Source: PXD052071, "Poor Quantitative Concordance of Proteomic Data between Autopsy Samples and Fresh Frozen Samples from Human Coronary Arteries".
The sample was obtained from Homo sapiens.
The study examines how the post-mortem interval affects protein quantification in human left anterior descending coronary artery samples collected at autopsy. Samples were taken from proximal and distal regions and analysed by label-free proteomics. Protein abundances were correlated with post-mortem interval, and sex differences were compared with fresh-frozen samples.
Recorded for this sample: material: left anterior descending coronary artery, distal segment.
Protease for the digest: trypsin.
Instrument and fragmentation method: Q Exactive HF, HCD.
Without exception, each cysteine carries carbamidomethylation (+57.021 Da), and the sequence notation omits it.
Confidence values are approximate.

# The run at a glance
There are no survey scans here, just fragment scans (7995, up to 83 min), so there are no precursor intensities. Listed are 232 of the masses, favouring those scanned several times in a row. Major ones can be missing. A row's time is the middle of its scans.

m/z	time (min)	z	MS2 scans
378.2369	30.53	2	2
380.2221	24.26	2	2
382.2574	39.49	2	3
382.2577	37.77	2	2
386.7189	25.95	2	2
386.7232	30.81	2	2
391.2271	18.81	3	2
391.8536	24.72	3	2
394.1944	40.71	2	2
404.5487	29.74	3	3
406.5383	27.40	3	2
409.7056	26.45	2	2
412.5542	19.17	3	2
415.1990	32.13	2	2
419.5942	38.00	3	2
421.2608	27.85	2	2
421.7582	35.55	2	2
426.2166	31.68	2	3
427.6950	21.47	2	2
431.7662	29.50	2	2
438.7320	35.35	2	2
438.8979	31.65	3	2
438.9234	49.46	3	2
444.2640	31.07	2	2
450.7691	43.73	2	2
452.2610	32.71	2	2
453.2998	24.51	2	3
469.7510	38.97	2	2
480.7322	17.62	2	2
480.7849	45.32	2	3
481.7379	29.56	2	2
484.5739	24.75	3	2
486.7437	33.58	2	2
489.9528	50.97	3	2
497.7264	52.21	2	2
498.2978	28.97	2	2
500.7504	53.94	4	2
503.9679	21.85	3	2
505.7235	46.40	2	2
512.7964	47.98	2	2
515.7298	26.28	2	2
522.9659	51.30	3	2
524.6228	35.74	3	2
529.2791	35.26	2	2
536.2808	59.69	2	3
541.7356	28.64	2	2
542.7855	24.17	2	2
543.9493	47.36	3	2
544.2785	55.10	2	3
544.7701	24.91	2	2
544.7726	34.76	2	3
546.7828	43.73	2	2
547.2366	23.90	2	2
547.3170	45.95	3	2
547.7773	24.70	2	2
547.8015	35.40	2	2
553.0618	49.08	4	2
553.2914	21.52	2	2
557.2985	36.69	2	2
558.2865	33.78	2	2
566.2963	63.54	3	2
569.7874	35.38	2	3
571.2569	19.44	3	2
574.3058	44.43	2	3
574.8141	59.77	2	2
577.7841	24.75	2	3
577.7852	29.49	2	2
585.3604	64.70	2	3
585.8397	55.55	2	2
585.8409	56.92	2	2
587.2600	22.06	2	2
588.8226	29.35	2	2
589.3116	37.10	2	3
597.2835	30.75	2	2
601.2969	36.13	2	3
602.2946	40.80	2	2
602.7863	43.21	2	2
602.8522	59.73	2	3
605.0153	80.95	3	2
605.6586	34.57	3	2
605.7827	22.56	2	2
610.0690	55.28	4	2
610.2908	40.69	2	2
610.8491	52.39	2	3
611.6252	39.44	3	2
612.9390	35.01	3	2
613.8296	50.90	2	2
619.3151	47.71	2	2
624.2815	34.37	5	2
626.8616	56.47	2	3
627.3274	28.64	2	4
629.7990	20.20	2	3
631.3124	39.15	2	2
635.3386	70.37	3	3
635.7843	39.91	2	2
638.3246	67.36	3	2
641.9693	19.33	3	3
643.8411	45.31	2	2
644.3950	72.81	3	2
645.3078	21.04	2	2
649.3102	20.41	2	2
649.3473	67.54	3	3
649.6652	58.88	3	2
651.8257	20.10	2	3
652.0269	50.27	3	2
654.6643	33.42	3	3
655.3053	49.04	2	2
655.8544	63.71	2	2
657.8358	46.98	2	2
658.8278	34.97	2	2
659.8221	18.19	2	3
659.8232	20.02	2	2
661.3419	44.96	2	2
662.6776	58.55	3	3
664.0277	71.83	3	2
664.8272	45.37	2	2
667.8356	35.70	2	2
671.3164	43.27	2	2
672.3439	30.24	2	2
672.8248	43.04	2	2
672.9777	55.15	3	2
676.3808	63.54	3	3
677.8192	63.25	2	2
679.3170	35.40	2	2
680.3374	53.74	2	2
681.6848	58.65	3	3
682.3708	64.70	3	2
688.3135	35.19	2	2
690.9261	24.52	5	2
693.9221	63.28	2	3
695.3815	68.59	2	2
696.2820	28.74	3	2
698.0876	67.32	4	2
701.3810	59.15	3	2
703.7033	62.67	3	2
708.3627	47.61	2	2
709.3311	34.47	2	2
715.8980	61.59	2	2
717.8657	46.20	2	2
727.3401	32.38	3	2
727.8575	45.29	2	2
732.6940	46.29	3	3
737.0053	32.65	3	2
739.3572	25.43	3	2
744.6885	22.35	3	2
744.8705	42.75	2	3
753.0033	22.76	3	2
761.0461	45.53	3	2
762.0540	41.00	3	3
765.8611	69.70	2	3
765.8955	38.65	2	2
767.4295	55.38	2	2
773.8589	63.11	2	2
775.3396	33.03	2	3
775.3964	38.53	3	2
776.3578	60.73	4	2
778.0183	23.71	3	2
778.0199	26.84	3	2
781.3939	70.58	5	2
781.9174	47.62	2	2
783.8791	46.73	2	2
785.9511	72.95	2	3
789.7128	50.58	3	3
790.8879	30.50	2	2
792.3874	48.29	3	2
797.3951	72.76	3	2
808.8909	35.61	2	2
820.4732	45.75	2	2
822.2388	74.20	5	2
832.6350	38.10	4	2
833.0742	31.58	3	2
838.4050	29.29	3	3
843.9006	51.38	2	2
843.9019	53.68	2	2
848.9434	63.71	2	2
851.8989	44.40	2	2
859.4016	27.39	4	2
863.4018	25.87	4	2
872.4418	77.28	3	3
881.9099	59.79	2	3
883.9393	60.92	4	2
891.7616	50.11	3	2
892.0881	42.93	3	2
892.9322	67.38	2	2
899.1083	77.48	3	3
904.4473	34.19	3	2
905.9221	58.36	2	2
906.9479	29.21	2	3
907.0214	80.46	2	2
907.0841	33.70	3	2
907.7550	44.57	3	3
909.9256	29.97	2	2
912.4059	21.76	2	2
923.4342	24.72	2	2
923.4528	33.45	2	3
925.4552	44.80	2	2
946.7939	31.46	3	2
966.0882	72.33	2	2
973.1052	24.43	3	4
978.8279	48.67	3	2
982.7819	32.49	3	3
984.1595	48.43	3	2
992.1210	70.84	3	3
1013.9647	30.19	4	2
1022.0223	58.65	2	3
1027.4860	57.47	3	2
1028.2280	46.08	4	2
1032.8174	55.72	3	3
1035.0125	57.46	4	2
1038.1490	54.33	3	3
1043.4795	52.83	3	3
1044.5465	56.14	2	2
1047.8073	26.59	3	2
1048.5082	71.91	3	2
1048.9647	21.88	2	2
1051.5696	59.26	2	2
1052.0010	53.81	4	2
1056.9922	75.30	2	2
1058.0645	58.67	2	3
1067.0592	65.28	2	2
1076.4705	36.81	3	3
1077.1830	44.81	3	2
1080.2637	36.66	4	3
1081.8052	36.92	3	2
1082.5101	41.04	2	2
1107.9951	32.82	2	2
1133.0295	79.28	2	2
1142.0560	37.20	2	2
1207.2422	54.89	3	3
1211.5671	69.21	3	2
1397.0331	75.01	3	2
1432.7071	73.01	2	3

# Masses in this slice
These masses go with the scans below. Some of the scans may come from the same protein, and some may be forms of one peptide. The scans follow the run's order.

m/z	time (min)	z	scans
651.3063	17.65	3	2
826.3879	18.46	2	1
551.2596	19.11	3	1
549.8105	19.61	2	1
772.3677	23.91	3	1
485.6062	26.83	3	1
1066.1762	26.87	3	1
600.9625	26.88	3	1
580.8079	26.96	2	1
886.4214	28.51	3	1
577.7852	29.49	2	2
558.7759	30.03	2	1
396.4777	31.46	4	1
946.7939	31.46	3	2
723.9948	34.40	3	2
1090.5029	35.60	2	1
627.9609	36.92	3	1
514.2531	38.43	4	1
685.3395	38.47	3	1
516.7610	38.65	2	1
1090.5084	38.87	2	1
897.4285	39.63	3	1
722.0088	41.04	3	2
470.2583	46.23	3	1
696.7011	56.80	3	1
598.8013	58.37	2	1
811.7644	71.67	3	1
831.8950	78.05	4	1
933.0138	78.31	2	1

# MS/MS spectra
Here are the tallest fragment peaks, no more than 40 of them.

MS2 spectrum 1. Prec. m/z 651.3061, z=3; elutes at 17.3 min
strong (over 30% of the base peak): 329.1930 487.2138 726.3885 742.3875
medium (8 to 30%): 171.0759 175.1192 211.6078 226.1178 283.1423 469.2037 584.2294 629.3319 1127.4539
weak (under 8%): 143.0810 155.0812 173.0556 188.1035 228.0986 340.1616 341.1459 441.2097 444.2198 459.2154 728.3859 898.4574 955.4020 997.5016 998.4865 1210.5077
Fragment ions:
| m/z | ion |
|---|---|
| 155.0812 | internal-PG |
| 171.0759 | b4-NH3²⁺ |
| 173.0556 | b2 |
| 175.1192 | y1 |
| 228.0986 | internal-P[+15.9949]GG |
| 283.1423 | b3-H2O |
| 329.1930 | y3 |
| 340.1616 | b4-H2O |
| 341.1459 | b4-NH3 |
| 444.2198 | y4 |
| 459.2154 | a5 |
| 469.2037 | b5-H2O |
| 487.2138 | b5 |
| 629.3319 | y6 |
| 726.3885 | y7 |
| 955.4020 | b11 |
| 997.5016 | y10 |
| 1127.4539 | b13 |
Best hit: GDKGEP[+15.9949]GGP[+15.9949]GADGVPGKDGPR, probability 0.30

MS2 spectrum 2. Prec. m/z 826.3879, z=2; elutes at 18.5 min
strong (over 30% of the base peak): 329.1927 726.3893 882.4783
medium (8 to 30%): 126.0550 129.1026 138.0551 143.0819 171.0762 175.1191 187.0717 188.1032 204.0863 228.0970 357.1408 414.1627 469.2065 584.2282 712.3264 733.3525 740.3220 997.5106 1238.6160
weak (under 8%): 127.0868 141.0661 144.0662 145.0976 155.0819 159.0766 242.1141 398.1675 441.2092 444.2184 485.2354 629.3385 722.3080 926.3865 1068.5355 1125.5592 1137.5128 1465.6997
Fragment ions:
| m/z | ion |
|---|---|
| 127.0868 | internal-PG-CO |
| 143.0819 | internal-P[+15.9949]G-CO |
| 155.0819 | internal-PG |
| 159.0766 | a2 |
| 171.0762 | internal-P[+15.9949]G |
| 175.1191 | y1 |
| 187.0717 | b2 |
| 228.0970 | internal-P[+15.9949]GG |
| 242.1141 | internal-P[+15.9949]GA |
| 329.1927 | y3 |
| 357.1408 | b4 |
| 398.1675 | internal-P[+15.9949]GGP[+15.9949]G |
| 414.1627 | b5 |
| 444.2184 | y4 |
| 469.2065 | internal-P[+15.9949]GGP[+15.9949]GA |
| 584.2282 | b7 |
| 629.3385 | y6 |
| 726.3893 | y7 |
| 733.3525 | y16²⁺ |
| 882.4783 | y9 |
| 926.3865 | b11 |
| 997.5106 | y10 |
| 1068.5355 | y11 |
| 1125.5592 | y12 |
| 1238.6160 | y13 |
| 1465.6997 | y16 |
Best hit: GEP[+15.9949]GGP[+15.9949]GADGVPGKDGPR, probability 0.75

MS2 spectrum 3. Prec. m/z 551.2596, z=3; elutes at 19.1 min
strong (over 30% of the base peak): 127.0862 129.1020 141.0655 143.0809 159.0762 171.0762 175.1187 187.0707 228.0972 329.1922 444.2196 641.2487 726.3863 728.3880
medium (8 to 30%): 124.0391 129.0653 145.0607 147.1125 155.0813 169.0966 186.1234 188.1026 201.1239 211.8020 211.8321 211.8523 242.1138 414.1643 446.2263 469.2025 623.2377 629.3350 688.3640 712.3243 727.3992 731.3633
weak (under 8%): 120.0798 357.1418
Fragment ions:
| m/z | ion |
|---|---|
| 159.0762 | a2 |
| 175.1187 | y1 |
| 187.0707 | b2 |
| 228.0972 | internal-P[+15.9949]GG |
| 242.1138 | internal-P[+15.9949]GA |
| 329.1922 | y3 |
| 357.1418 | b4 |
| 414.1643 | b5 |
| 444.2196 | y4 |
| 469.2025 | internal-P[+15.9949]GGP[+15.9949]GA |
| 629.3350 | y6 |
| 726.3863 | y7 |
Best hit: GEP[+15.9949]GGP[+15.9949]GADGVPGKDGPR, probability 0.35

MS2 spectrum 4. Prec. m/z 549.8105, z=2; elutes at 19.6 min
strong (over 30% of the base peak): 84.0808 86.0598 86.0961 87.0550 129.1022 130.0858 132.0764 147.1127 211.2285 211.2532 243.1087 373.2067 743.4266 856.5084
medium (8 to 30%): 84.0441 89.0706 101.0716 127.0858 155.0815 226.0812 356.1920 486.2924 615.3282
Fragment ions:
| m/z | ion |
|---|---|
| 84.0441 | Imm-E-H2O |
| 84.0808 | Imm-K-NH3 |
| 86.0961 | Imm-L/I |
| 87.0550 | a1 |
| 101.0716 | Imm-Q |
| 129.1022 | y1-H2O |
| 130.0858 | y1-NH3 |
| 147.1127 | y1 |
| 226.0812 | b2-NH3 |
| 243.1087 | b2 |
| 356.1920 | b3 |
| 373.2067 | y3 |
| 486.2924 | y4 |
| 615.3282 | y5 |
| 743.4266 | y6 |
| 856.5084 | y7 |
Best hit: NQLKELPEK, probability 0.99

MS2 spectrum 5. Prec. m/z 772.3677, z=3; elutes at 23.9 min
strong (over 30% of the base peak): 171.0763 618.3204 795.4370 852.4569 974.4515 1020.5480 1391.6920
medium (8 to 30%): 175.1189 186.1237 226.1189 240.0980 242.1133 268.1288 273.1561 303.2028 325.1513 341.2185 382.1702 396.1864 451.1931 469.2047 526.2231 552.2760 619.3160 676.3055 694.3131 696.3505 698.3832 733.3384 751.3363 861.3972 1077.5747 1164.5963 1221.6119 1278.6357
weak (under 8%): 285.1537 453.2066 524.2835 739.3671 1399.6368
Fragment ions:
| m/z | ion |
|---|---|
| 171.0763 | internal-GP[+15.9949] |
| 226.1189 | internal-PQ |
| 242.1133 | internal-AGP[+15.9949] |
| 268.1288 | internal-GPP[+15.9949] |
| 285.1537 | internal-QGV |
| 303.2028 | y3 |
| 325.1513 | internal-GPP[+15.9949]G |
| 396.1864 | internal-P[+15.9949]GPQ |
| 453.2066 | internal-P[+15.9949]GPQG |
| 469.2047 | internal-P[+15.9949]GGSGP |
| 552.2760 | internal-P[+15.9949]GPQGV |
| 696.3505 | y16²⁺ |
| 698.3832 | y7 |
| 795.4370 | y8 |
| 852.4569 | y9 |
| 1020.5480 | y11 |
| 1077.5747 | y12 |
| 1164.5963 | y13 |
| 1221.6119 | y14 |
| 1278.6357 | y15 |
| 1391.6920 | y16 |
Best hit: GEGGP[+15.9949]P[+15.9949]GVAGP[+15.9949]P[+15.9949]GGSGPAGPP[+15.9949]GPQGVK, probability 0.30

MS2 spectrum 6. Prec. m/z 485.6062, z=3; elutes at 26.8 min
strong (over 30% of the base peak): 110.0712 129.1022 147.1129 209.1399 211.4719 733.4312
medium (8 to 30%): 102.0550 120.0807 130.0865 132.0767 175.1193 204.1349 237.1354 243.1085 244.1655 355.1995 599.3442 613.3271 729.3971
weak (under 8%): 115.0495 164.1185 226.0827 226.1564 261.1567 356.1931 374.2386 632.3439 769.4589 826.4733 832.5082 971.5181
Compared with scan 4, the neutral mass is about 356.19 Da heavier. The peaks in common include that scan's b2, b3 and y1. Shifted by that mass: scan 4's y3 to 729.3971 (y6 here), y5 to 971.5181 (y8 here).
Fragment ions:
| m/z | ion |
|---|---|
| 102.0550 | Imm-E |
| 129.1022 | y1-H2O |
| 130.0865 | y1-NH3 |
| 147.1129 | y1 |
| 226.0827 | b2-NH3 |
| 226.1564 | y2-H2O |
| 243.1085 | b2 |
| 244.1655 | y2 |
| 355.1995 | b6-NH3²⁺ |
| 356.1931 | b3 |
| 613.3271 | b5 |
| 632.3439 | y5 |
| 729.3971 | y6 |
| 971.5181 | y8 |
Best hit: NQLKELPEKMPK, probability 0.99

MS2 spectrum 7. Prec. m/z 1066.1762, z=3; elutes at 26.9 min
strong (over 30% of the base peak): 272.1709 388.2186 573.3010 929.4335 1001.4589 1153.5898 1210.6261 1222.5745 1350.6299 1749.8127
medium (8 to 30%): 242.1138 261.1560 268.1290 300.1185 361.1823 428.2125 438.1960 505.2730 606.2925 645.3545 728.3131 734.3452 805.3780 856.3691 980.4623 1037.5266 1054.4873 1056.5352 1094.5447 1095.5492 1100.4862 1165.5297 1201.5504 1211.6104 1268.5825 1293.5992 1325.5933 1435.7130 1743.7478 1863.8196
Fragment ions: no ion series assigned
Best hit: no reliable match

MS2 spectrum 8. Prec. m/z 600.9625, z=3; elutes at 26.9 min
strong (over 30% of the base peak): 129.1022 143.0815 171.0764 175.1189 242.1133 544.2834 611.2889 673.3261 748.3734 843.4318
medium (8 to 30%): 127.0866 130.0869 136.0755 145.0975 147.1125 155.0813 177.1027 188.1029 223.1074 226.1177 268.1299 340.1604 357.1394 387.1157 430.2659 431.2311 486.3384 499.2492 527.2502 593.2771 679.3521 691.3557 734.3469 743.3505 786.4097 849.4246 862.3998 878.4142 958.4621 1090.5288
Fragment ions:
| m/z | ion |
|---|---|
| 175.1189 | y1 |
| 242.1133 | internal-P[+15.9949]GA |
| 431.2311 | y5 |
| 527.2502 | b12²⁺ |
| 544.2834 | y6 |
| 593.2771 | y13-H2O²⁺ |
| 691.3557 | y7 |
| 748.3734 | y8 |
| 849.4246 | y9 |
| 1090.5288 | y12 |
Best hit: GARGAQGP[+15.9949]P[+15.9949]GATGFP[+15.9949]GAAGR, probability 0.35

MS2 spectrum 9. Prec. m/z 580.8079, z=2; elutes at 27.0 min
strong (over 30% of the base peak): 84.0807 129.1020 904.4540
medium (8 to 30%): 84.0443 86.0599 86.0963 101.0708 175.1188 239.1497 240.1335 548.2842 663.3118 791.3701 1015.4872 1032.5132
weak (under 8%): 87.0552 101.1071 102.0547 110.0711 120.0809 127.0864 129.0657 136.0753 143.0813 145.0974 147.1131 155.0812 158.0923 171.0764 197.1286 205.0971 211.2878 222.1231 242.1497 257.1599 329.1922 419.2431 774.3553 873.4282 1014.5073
Fragment ions:
| m/z | ion |
|---|---|
| 84.0443 | Imm-E-H2O |
| 84.0807 | Imm-K-NH3 |
| 86.0963 | Imm-L/I |
| 101.0708 | Imm-Q |
| 101.1071 | a1 |
| 102.0547 | Imm-E |
| 158.0923 | y1-NH3 |
| 175.1188 | y1 |
| 239.1497 | b2-H2O |
| 240.1335 | b2-NH3 |
| 242.1497 | internal-QL |
| 257.1599 | b2 |
| 419.2431 | y3 |
| 548.2842 | y4 |
| 663.3118 | y5 |
| 791.3701 | y6 |
| 904.4540 | y7 |
| 1014.5073 | y8-H2O |
| 1015.4872 | y8-NH3 |
| 1032.5132 | y8 |
Best hit: KQLQDEMLR, probability 0.99

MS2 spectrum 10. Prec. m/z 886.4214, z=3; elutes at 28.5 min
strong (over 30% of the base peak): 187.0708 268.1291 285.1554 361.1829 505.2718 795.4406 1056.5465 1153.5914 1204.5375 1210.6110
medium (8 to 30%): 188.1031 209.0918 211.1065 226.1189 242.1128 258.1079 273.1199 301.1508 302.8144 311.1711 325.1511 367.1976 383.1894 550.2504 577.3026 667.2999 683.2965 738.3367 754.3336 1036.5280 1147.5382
Fragment ions:
| m/z | ion |
|---|---|
| 187.0708 | b2 |
| 211.1065 | internal-PP[+15.9949] |
| 226.1189 | internal-AGP |
| 242.1128 | internal-P[+15.9949]Q |
| 268.1291 | internal-GPP[+15.9949] |
| 285.1554 | internal-QGV |
| 325.1511 | internal-GPP[+15.9949]G |
| 361.1829 | y3 |
| 383.1894 | internal-P[+15.9949]P[+15.9949]GV |
| 577.3026 | y11²⁺ |
| 683.2965 | b8 |
| 754.3336 | b9 |
| 1056.5465 | y10 |
| 1153.5914 | y11 |
| 1210.6110 | y12 |
Best hit: GEGGP[+15.9949]P[+15.9949]GVAGPP[+15.9949]GGSGPAGPP[+15.9949]GP[+15.9949]QGVKGER, probability 0.15; GEGGPP[+15.9949]GVAGP[+15.9949]P[+15.9949]GGSGPAGPP[+15.9949]GP[+15.9949]QGVKGER, probability 0.05; GEGGPP[+15.9949]GVAGPP[+15.9949]GGSGP[+15.9949]AGPP[+15.9949]GP[+15.9949]QGVKGER, probability 0.05
The peaks do not settle the modification site.

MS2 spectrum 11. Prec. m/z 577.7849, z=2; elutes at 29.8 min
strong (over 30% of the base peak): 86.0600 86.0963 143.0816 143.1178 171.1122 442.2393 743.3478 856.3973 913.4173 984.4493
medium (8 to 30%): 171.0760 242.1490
Fragment ions:
| m/z | ion |
|---|---|
| 86.0963 | Imm-L/I |
| 143.0816 | internal-GP[+15.9949]-CO |
| 143.1178 | a2 |
| 171.0760 | internal-GP[+15.9949] |
| 171.1122 | b2 |
| 242.1490 | b3 |
| 442.2393 | y4 |
| 743.3478 | y7 |
| 856.3973 | y8 |
| 913.4173 | y9 |
| 984.4493 | y10 |
Best hit: GLAGP[+15.9949]P[+15.9949]GMP[+15.9949]GPR, probability 0.35

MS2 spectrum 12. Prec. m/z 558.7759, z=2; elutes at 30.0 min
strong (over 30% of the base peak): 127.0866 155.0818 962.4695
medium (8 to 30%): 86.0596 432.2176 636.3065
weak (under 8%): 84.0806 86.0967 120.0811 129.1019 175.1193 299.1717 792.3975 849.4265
Fragment ions:
| m/z | ion |
|---|---|
| 120.0811 | Imm-F |
| 127.0866 | a2 |
| 155.0818 | b2 |
| 175.1193 | y1 |
| 432.2176 | y4 |
| 636.3065 | y6 |
| 792.3975 | y8 |
| 849.4265 | y9 |
| 962.4695 | y10 |
Best hit: GPP[+15.9949]GGVGFP[+15.9949]GSR, probability 0.75

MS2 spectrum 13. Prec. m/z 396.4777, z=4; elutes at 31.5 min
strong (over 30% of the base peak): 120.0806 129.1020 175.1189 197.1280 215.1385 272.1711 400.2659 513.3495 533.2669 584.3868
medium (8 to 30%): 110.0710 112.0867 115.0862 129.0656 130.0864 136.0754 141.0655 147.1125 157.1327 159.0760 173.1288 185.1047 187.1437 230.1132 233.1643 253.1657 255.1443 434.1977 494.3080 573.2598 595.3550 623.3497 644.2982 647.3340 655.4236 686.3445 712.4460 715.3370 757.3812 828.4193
Fragment ions:
| m/z | ion |
|---|---|
| 112.0867 | Imm-R-NH3 |
| 129.0656 | internal-GA |
| 141.0655 | internal-TG-H2O |
| 159.0760 | internal-TG |
| 175.1189 | y1 |
| 215.1385 | a2 |
| 230.1132 | internal-TGA |
| 255.1443 | y2-NH3 |
| 272.1711 | y2 |
| 400.2659 | y3 |
| 494.3080 | b4-H2O |
| 513.3495 | y4 |
| 584.3868 | y5 |
| 623.3497 | b5-H2O |
| 655.4236 | y6 |
| 712.4460 | y7 |
Best hit: ELLREETGAALKPR, probability 0.99

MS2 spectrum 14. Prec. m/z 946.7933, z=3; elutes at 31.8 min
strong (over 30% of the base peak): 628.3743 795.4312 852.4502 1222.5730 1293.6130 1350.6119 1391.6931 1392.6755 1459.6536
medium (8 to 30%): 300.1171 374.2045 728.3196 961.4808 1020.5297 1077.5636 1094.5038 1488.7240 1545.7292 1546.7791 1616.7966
Fragment ions:
| m/z | ion |
|---|---|
| 300.1171 | internal-P[+15.9949]GE |
| 795.4312 | y8 |
| 852.4502 | y9 |
| 1020.5297 | y11 |
| 1077.5636 | y12 |
| 1222.5730 | b14 |
| 1293.6130 | b15 |
| 1350.6119 | b16 |
| 1391.6931 | y16 |
| 1488.7240 | y17 |
| 1545.7292 | y18 |
| 1616.7966 | y19 |
Best hit: GAP[+15.9949]GEKGEGGPP[+15.9949]GVAGPP[+15.9949]GGSGPAGPP[+15.9949]GPQGVK, probability 0.30

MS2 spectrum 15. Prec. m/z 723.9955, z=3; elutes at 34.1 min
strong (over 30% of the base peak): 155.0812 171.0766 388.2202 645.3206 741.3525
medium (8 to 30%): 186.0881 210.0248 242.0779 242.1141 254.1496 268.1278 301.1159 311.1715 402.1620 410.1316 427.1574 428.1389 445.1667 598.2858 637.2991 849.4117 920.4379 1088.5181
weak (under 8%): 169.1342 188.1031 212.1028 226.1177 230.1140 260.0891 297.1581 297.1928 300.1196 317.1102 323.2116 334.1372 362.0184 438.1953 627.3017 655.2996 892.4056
Fragment ions:
| m/z | ion |
|---|---|
| 212.1028 | internal-GTA-H2O |
| 230.1140 | internal-GTA |
| 242.0779 | b3-H2O |
| 242.1141 | internal-P[+15.9949]GA |
| 260.0891 | b3 |
| 268.1278 | internal-P[+15.9949]GP |
| 301.1159 | internal-DGQ |
| 317.1102 | b4 |
| 388.2202 | y4 |
| 427.1574 | b5-H2O |
| 428.1389 | b5-NH3 |
| 445.1667 | b5 |
| 645.3206 | y7 |
| 849.4117 | y9 |
Best hit: GSDGQP[+15.9949]GPP[+15.9949]GPP[+15.9949]GTAGFP[+15.9949]GSP[+15.9949]GAK, probability 0.30

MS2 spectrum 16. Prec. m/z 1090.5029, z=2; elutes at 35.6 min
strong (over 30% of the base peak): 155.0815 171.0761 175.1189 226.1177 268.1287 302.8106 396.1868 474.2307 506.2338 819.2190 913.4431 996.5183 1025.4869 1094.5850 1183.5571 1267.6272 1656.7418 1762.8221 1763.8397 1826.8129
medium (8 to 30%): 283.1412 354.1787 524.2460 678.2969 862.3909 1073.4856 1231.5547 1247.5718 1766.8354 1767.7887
Fragment ions:
| m/z | ion |
|---|---|
| 175.1189 | y1 |
| 226.1177 | internal-AGP |
| 268.1287 | internal-GPP[+15.9949] |
| 354.1787 | b5 |
| 474.2307 | y4 |
| 506.2338 | b7-H2O |
| 524.2460 | b7 |
| 678.2969 | y6 |
| 862.3909 | b11 |
| 1073.4856 | b14-H2O |
| 1247.5718 | y12 |
| 1656.7418 | y17 |
| 1826.8129 | y19 |
Best hit: GAAGPP[+15.9949]GPP[+15.9949]GAAGTP[+15.9949]GLQGM[+15.9949]P[+15.9949]GER, probability 0.35

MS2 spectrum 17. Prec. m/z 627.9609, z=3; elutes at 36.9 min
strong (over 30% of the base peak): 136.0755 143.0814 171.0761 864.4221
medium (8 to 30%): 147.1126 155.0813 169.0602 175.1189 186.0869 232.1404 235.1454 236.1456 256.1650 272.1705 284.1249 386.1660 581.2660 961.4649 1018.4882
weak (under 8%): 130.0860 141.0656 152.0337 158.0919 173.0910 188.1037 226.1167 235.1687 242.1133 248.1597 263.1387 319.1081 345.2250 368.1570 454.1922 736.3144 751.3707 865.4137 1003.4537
Fragment ions:
| m/z | ion |
|---|---|
| 136.0755 | Imm-Y |
| 143.0814 | internal-P[+15.9949]G-CO |
| 155.0813 | internal-GP |
| 158.0919 | a2 |
| 169.0602 | b2-NH3 |
| 171.0761 | internal-P[+15.9949]G |
| 175.1189 | y1 |
| 186.0869 | b2 |
| 226.1167 | internal-PQ |
| 232.1404 | y2 |
| 242.1133 | internal-QP[+15.9949] |
| 284.1249 | internal-P[+15.9949]GP[+15.9949] |
| 454.1922 | internal-P[+15.9949]GP[+15.9949]P[+15.9949]G |
| 581.2660 | y5 |
| 736.3144 | b8 |
| 751.3707 | y7 |
| 864.4221 | y8 |
| 961.4649 | y9 |
| 1018.4882 | y10 |
Best hit: GQP[+15.9949]GP[+15.9949]P[+15.9949]GPQGPP[+15.9949]GIGYEGR, probability 0.35; GQP[+15.9949]GPP[+15.9949]GP[+15.9949]QGPP[+15.9949]GIGYEGR, probability 0.35
The peaks do not settle the modification site.

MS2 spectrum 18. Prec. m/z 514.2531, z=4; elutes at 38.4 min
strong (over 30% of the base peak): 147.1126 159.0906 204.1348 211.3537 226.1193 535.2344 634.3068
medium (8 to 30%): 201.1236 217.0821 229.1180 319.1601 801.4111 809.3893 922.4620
Fragment ions:
| m/z | ion |
|---|---|
| 147.1126 | y1 |
| 159.0906 | Imm-W |
| 201.1236 | a2 |
| 204.1348 | y2 |
| 217.0821 | internal-SE |
| 226.1193 | internal-PQ |
| 229.1180 | b2 |
| 319.1601 | y3 |
| 535.2344 | y5 |
| 634.3068 | y6 |
| 809.3893 | b7 |
Best hit: IDRGETHLWSPQVSEDGK, probability 0.90

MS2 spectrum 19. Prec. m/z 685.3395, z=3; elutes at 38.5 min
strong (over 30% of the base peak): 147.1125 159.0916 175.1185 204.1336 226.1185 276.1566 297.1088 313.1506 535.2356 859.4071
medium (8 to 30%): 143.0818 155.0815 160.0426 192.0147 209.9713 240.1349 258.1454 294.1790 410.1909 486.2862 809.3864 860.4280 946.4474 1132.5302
Same neutral mass as scan 18, in a different charge state and at about the same time. The peaks in common include scan 18's b7, y1, y2 and y5.
Fragment ions:
| m/z | ion |
|---|---|
| 147.1125 | y1 |
| 159.0916 | Imm-W |
| 204.1336 | y2 |
| 313.1506 | internal-SPQ |
| 535.2356 | y5 |
| 809.3864 | b7 |
| 859.4071 | y8 |
| 946.4474 | y9 |
| 1132.5302 | y10 |
Best hit: IDRGETHLWSPQVSEDGK, probability 0.90

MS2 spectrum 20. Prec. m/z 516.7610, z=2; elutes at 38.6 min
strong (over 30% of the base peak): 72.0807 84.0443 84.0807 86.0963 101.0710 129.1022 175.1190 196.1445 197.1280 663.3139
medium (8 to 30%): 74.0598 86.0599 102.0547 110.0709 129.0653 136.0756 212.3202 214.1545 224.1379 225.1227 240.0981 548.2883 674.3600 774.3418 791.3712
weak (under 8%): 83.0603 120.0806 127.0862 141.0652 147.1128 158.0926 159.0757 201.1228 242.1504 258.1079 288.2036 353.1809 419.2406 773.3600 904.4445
Compared with scan 9, the neutral mass is about 128.09 Da lighter. The peaks in common include that scan's y1, y3, y4, y5 and y6.
Fragment ions:
| m/z | ion |
|---|---|
| 84.0443 | Imm-E-H2O |
| 86.0963 | Imm-L/I |
| 101.0710 | a1 |
| 102.0547 | Imm-E |
| 158.0926 | y1-NH3 |
| 175.1190 | y1 |
| 214.1545 | a2 |
| 224.1379 | b2-H2O |
| 225.1227 | b2-NH3 |
| 242.1504 | b2 |
| 288.2036 | y2 |
| 353.1809 | b3-NH3 |
| 419.2406 | y3 |
| 548.2883 | y4 |
| 663.3139 | y5 |
| 773.3600 | y6-H2O |
| 774.3418 | y6-NH3 |
| 791.3712 | y6 |
Best hit: QLQDEMLR, probability 0.99

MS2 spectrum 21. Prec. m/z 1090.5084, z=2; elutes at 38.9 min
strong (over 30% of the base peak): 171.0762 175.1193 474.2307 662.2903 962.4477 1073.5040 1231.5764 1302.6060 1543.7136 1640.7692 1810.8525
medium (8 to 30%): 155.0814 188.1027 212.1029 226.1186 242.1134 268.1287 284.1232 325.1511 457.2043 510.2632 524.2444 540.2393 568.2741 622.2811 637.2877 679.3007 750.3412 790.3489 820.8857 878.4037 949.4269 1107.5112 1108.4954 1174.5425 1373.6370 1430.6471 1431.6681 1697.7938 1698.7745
Fragment ions:
| m/z | ion |
|---|---|
| 155.0814 | internal-GP |
| 171.0762 | internal-GP[+15.9949] |
| 175.1193 | y1 |
| 242.1134 | internal-AGP[+15.9949] |
| 268.1287 | internal-P[+15.9949]GP |
| 284.1232 | internal-GP[+15.9949]P[+15.9949] |
| 325.1511 | internal-GPP[+15.9949]G |
| 457.2043 | y4-NH3 |
| 474.2307 | y4 |
| 540.2393 | b7 |
| 637.2877 | b8 |
| 662.2903 | y6 |
| 750.3412 | b9 |
| 790.3489 | y7 |
| 820.8857 | y17²⁺ |
| 878.4037 | b11 |
| 949.4269 | b12 |
| 962.4477 | y20²⁺ |
| 1073.5040 | y10 |
| 1107.5112 | b14 |
| 1174.5425 | y11 |
| 1231.5764 | y12 |
| 1302.6060 | y13 |
| 1373.6370 | y14 |
| 1430.6471 | y15 |
| 1543.7136 | y16 |
| 1640.7692 | y17 |
| 1697.7938 | y18 |
| 1810.8525 | y19 |
Best hit: GAAGP[+15.9949]P[+15.9949]GPP[+15.9949]GAAGTP[+15.9949]GLQGMP[+15.9949]GER, probability 0.75

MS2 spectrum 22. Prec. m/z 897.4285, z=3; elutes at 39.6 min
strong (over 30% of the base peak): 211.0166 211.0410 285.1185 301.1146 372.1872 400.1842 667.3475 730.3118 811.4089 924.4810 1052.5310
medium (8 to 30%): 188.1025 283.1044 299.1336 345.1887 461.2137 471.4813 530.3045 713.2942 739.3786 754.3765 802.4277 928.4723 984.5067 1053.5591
Fragment ions:
| m/z | ion |
|---|---|
| 285.1185 | internal-P[+15.9949]GN |
| 299.1336 | internal-GAP[+15.9949]G |
| 667.3475 | y7 |
| 713.2942 | b8-NH3 |
| 730.3118 | b8 |
| 754.3765 | y8 |
| 811.4089 | y9 |
| 924.4810 | y10 |
| 1052.5310 | y12 |
Best hit: GFP[+15.9949]GNP[+15.9949]GAP[+15.9949]GSP[+15.9949]GPAGQQGAIGSP[+15.9949]GPAGPR, probability 0.20; GFP[+15.9949]GNP[+15.9949]GAP[+15.9949]GSP[+15.9949]GPAGQQGAIGSPGPAGP[+15.9949]R, probability 0.10
The peaks do not settle the modification site.

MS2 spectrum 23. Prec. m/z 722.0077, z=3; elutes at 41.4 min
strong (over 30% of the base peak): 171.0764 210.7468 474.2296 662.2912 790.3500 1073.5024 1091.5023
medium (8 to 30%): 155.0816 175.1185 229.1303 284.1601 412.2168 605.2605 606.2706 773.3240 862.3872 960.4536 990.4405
Fragment ions:
| m/z | ion |
|---|---|
| 155.0816 | internal-GP |
| 171.0764 | internal-P[+15.9949]G |
| 175.1185 | y1 |
| 284.1601 | internal-P[+15.9949]GL |
| 412.2168 | internal-P[+15.9949]GLQ |
| 474.2296 | y4 |
| 662.2912 | y6 |
| 773.3240 | y7-NH3 |
| 790.3500 | y7 |
| 960.4536 | y9 |
| 1073.5024 | y10 |
| 1091.5023 | b14 |
Best hit: GAAGPP[+15.9949]GPP[+15.9949]GAAGTP[+15.9949]GLQGMP[+15.9949]GER, probability 0.30

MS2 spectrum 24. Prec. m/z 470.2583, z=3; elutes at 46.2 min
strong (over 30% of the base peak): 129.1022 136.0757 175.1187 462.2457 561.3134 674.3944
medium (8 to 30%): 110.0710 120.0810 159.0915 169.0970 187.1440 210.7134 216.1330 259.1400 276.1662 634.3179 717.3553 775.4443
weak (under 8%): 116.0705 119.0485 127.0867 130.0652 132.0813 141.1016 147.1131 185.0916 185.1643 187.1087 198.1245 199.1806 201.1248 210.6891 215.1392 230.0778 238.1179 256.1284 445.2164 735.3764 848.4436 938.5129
Fragment ions:
| m/z | ion |
|---|---|
| 136.0757 | Imm-Y |
| 141.1016 | internal-PA-CO |
| 159.0915 | Imm-W |
| 169.0970 | internal-PA |
| 175.1187 | y1 |
| 185.0916 | internal-SP |
| 187.1440 | internal-TL-CO |
| 198.1245 | b2-H2O |
| 215.1392 | internal-TL |
| 216.1330 | b2 |
| 238.1179 | internal-SPA-H2O |
| 256.1284 | internal-SPA |
| 259.1400 | y2-NH3 |
| 276.1662 | y2 |
| 445.2164 | y3-NH3 |
| 462.2457 | y3 |
| 561.3134 | y4 |
| 634.3179 | b6 |
| 674.3944 | y5 |
| 717.3553 | b7-H2O |
| 775.4443 | y6 |
| 848.4436 | b8 |
| 938.5129 | y7 |
Best hit: SKSPAYTLVWTR, probability 0.98

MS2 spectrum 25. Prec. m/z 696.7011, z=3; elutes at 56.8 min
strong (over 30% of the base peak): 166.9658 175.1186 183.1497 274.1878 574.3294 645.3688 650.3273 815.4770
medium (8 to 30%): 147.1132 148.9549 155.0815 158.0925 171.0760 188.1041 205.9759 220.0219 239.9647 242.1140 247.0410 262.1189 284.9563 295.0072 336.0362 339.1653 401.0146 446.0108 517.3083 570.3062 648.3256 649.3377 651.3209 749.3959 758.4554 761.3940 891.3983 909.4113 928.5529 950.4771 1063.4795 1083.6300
Fragment ions:
| m/z | ion |
|---|---|
| 155.0815 | internal-GP |
| 158.0925 | y1-NH3 |
| 171.0760 | internal-P[+15.9949]G |
| 175.1186 | y1 |
| 242.1140 | internal-P[+15.9949]GA |
| 339.1653 | internal-PP[+15.9949]GA |
| 517.3083 | y5 |
| 574.3294 | y6 |
| 645.3688 | y7 |
| 758.4554 | y8 |
| 815.4770 | y9 |
| 891.3983 | b11-H2O |
| 909.4113 | b11 |
| 928.5529 | y10 |
| 1063.4795 | b13 |
Best hit: GSP[+15.9949]GAQGPP[+15.9949]GAPGPLGIAGITGAR, probability 0.30

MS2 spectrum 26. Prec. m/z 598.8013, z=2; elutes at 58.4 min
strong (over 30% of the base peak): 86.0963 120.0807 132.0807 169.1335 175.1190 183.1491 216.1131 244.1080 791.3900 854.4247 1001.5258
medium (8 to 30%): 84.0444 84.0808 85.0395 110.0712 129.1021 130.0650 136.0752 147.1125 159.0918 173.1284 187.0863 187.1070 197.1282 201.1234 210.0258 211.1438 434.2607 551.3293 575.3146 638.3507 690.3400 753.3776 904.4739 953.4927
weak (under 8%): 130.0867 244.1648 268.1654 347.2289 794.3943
Fragment ions:
| m/z | ion |
|---|---|
| 84.0808 | Imm-K-NH3 |
| 86.0963 | Imm-L/I |
| 120.0807 | Imm-F |
| 129.1021 | y1-H2O |
| 130.0867 | y1-NH3 |
| 147.1125 | y1 |
| 159.0918 | Imm-W |
| 216.1131 | a2 |
| 244.1080 | b2 |
| 347.2289 | y3 |
| 434.2607 | y4 |
| 638.3507 | y6 |
| 753.3776 | y7 |
| 854.4247 | y8 |
| 953.4927 | y9 |
Best hit: GWVTDGFSSLK, probability 0.99

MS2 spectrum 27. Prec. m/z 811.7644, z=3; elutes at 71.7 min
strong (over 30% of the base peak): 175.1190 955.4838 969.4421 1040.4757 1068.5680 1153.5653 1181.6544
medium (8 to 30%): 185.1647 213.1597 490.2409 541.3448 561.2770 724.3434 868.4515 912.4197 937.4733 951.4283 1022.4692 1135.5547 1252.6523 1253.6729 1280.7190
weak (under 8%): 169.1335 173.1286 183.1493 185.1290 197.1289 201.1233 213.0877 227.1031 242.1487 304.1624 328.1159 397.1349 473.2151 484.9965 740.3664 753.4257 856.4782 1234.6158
Fragment ions:
| m/z | ion |
|---|---|
| 173.1286 | internal-LS-CO |
| 175.1190 | y1 |
| 185.1290 | internal-LA |
| 185.1647 | internal-LV-CO |
| 201.1233 | internal-LS |
| 213.0877 | internal-PD |
| 213.1597 | internal-LV |
| 242.1487 | internal-LAG |
| 304.1624 | y2 |
| 328.1159 | internal-PDD |
| 473.2151 | y3-NH3 |
| 490.2409 | y3 |
| 541.3448 | b5 |
| 561.2770 | y4 |
| 724.3434 | y5 |
| 753.4257 | b7 |
| 868.4515 | b8 |
| 912.4197 | y7 |
| 937.4733 | b9-H2O |
| 951.4283 | y8-H2O |
| 955.4838 | b9 |
| 969.4421 | y8 |
| 1022.4692 | y9-H2O |
| 1040.4757 | y9 |
| 1068.5680 | b10 |
| 1135.5547 | y10-H2O |
| 1153.5653 | y10 |
| 1181.6544 | b11 |
| 1234.6158 | y11-H2O |
| 1280.7190 | b12 |
Best hit: RLSLAPDDSLLVLAGTSYAWER, probability 0.99

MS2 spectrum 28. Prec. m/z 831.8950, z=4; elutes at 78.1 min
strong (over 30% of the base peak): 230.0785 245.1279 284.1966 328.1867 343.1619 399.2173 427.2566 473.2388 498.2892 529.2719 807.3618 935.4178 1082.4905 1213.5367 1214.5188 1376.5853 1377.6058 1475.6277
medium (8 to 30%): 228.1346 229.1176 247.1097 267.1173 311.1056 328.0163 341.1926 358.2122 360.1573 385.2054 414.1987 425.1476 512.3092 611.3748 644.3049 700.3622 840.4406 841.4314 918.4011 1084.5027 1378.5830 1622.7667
Fragment ions:
| m/z | ion |
|---|---|
| 228.1346 | internal-IN |
| 229.1176 | internal-DI |
| 230.0785 | internal-ND |
| 245.1279 | internal-PF |
| 247.1097 | internal-M[+15.9949]V |
| 284.1966 | internal-IVA |
| 311.1056 | internal-YM[+15.9949] |
| 328.1867 | b3 |
| 341.1926 | y3 |
| 343.1619 | internal-IND |
| 358.2122 | internal-PFI |
| 360.1573 | internal-DPF |
| 414.1987 | internal-AIND |
| 425.1476 | internal-NYM[+15.9949] |
| 427.2566 | b4 |
| 473.2388 | internal-DPFI |
| 498.2892 | b5 |
| 529.2719 | y5 |
| 611.3748 | b6 |
| 644.3049 | y6 |
| 700.3622 | internal-PFIDLN |
| 807.3618 | y7 |
| 840.4406 | b8 |
| 918.4011 | y8-NH3 |
| 935.4178 | y8 |
| 1082.4905 | y9 |
| 1213.5367 | y10 |
| 1376.5853 | y11 |
Best hit: VDIVAINDPFIDLNYM[+15.9949]VYMFQYDSTHGK, probability 0.90

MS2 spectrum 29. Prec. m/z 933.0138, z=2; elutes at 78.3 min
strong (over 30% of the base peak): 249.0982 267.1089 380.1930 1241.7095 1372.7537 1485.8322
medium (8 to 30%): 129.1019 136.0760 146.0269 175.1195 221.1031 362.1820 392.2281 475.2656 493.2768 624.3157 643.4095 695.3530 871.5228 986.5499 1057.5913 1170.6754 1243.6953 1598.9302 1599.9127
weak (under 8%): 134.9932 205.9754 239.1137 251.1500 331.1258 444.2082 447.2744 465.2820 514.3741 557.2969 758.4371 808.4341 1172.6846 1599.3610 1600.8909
Fragment ions:
| m/z | ion |
|---|---|
| 175.1195 | y1 |
| 239.1137 | a2 |
| 249.0982 | b2-H2O |
| 251.1500 | internal-HL |
| 267.1089 | b2 |
| 362.1820 | b3-H2O |
| 380.1930 | b3 |
| 465.2820 | a4 |
| 475.2656 | b4-H2O |
| 493.2768 | b4 |
| 514.3741 | y4 |
| 624.3157 | b5 |
| 643.4095 | y5 |
| 695.3530 | b6 |
| 758.4371 | y6 |
| 808.4341 | b7 |
| 871.5228 | y7 |
| 986.5499 | y8 |
| 1057.5913 | y9 |
| 1170.6754 | y10 |
| 1241.7095 | y11 |
| 1372.7537 | y12 |
| 1485.8322 | y13 |
| 1598.9302 | y14 |
Best hit: EHLLMALADLDELLIR, probability 0.99

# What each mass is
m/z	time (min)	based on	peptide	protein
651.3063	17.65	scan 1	GDKGEP[+15.9949]GGP[+15.9949]GADGVPGKDGPR (only a guess)	COL3A1, if the peptide is right
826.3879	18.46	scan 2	GEP[+15.9949]GGP[+15.9949]GADGVPGKDGPR (uncertain)	COL3A1, if the peptide is right
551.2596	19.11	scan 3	GEP[+15.9949]GGP[+15.9949]GADGVPGKDGPR (only a guess)	COL3A1, if the peptide is right
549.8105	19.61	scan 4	NQLKELPEK	DCN
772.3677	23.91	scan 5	GEGGP[+15.9949]P[+15.9949]GVAGP[+15.9949]P[+15.9949]GGSGPAGPP[+15.9949]GPQGVK (only a guess)	COL3A1, if the peptide is right
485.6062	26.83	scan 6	NQLKELPEKMPK	DCN
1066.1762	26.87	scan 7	not assigned	-
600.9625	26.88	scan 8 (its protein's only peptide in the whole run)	GARGAQGP[+15.9949]P[+15.9949]GATGFP[+15.9949]GAAGR (only a guess)	COL2A1, if the peptide is right (rests on one peptide)
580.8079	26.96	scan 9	KQLQDEMLR	LMNA
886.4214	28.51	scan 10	GEGGP[+15.9949]P[+15.9949]GVAGPP[+15.9949]GGSGPAGPP[+15.9949]GP[+15.9949]QGVKGER (only a guess)	COL3A1, if the peptide is right
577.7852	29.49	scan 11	GLAGP[+15.9949]P[+15.9949]GMP[+15.9949]GPR (only a guess)	COL3A1, if the peptide is right
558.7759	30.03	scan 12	GPP[+15.9949]GGVGFP[+15.9949]GSR (uncertain)	COL4A1, if the peptide is right
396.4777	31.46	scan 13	ELLREETGAALKPR	COL18A1
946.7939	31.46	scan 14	GAP[+15.9949]GEKGEGGPP[+15.9949]GVAGPP[+15.9949]GGSGPAGPP[+15.9949]GPQGVK (only a guess)	COL3A1, if the peptide is right
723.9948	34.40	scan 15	GSDGQP[+15.9949]GPP[+15.9949]GPP[+15.9949]GTAGFP[+15.9949]GSP[+15.9949]GAK (only a guess)	COL3A1, if the peptide is right
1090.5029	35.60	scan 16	GAAGPP[+15.9949]GPP[+15.9949]GAAGTP[+15.9949]GLQGM[+15.9949]P[+15.9949]GER (only a guess)	COL3A1, if the peptide is right
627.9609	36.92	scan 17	GQP[+15.9949]GP[+15.9949]P[+15.9949]GPQGPP[+15.9949]GIGYEGR (only a guess)	COL18A1, if the peptide is right
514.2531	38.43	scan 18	IDRGETHLWSPQVSEDGK	PDLIM3
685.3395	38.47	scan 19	IDRGETHLWSPQVSEDGK	PDLIM3
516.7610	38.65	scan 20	QLQDEMLR	LMNA
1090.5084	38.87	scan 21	GAAGP[+15.9949]P[+15.9949]GPP[+15.9949]GAAGTP[+15.9949]GLQGMP[+15.9949]GER (uncertain)	COL3A1, if the peptide is right
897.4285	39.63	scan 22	GFP[+15.9949]GNP[+15.9949]GAP[+15.9949]GSP[+15.9949]GPAGQQGAIGSP[+15.9949]GPAGPR (only a guess)	COL3A1, if the peptide is right
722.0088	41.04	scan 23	GAAGPP[+15.9949]GPP[+15.9949]GAAGTP[+15.9949]GLQGMP[+15.9949]GER (only a guess)	COL3A1, if the peptide is right
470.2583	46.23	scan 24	SKSPAYTLVWTR	HSPG2
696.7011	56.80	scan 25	GSP[+15.9949]GAQGPP[+15.9949]GAPGPLGIAGITGAR (only a guess)	COL3A1, if the peptide is right
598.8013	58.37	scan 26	GWVTDGFSSLK	APOC3
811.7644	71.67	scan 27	RLSLAPDDSLLVLAGTSYAWER	HAAO
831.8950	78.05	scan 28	VDIVAINDPFIDLNYM[+15.9949]VYMFQYDSTHGK	GAPDH
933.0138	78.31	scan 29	EHLLMALADLDELLIR	HSPG2

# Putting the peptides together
- Scans 4 and 6: 2 peptides of Decorin (DCN, P07585). These scans cover residues 139-150 of its 359 residues.
- Scans 9 and 20: 2 peptides of Prelamin-A/C (LMNA, P02545). These scans cover residues 181-189 of its 664 residues.
- Scans 24 and 29: 2 peptides of Basement membrane-specific heparan sulfate proteoglycan core protein (HSPG2, P98160). These scans cover residues 1479-1494 and 1797-1808 of its 4391 residues.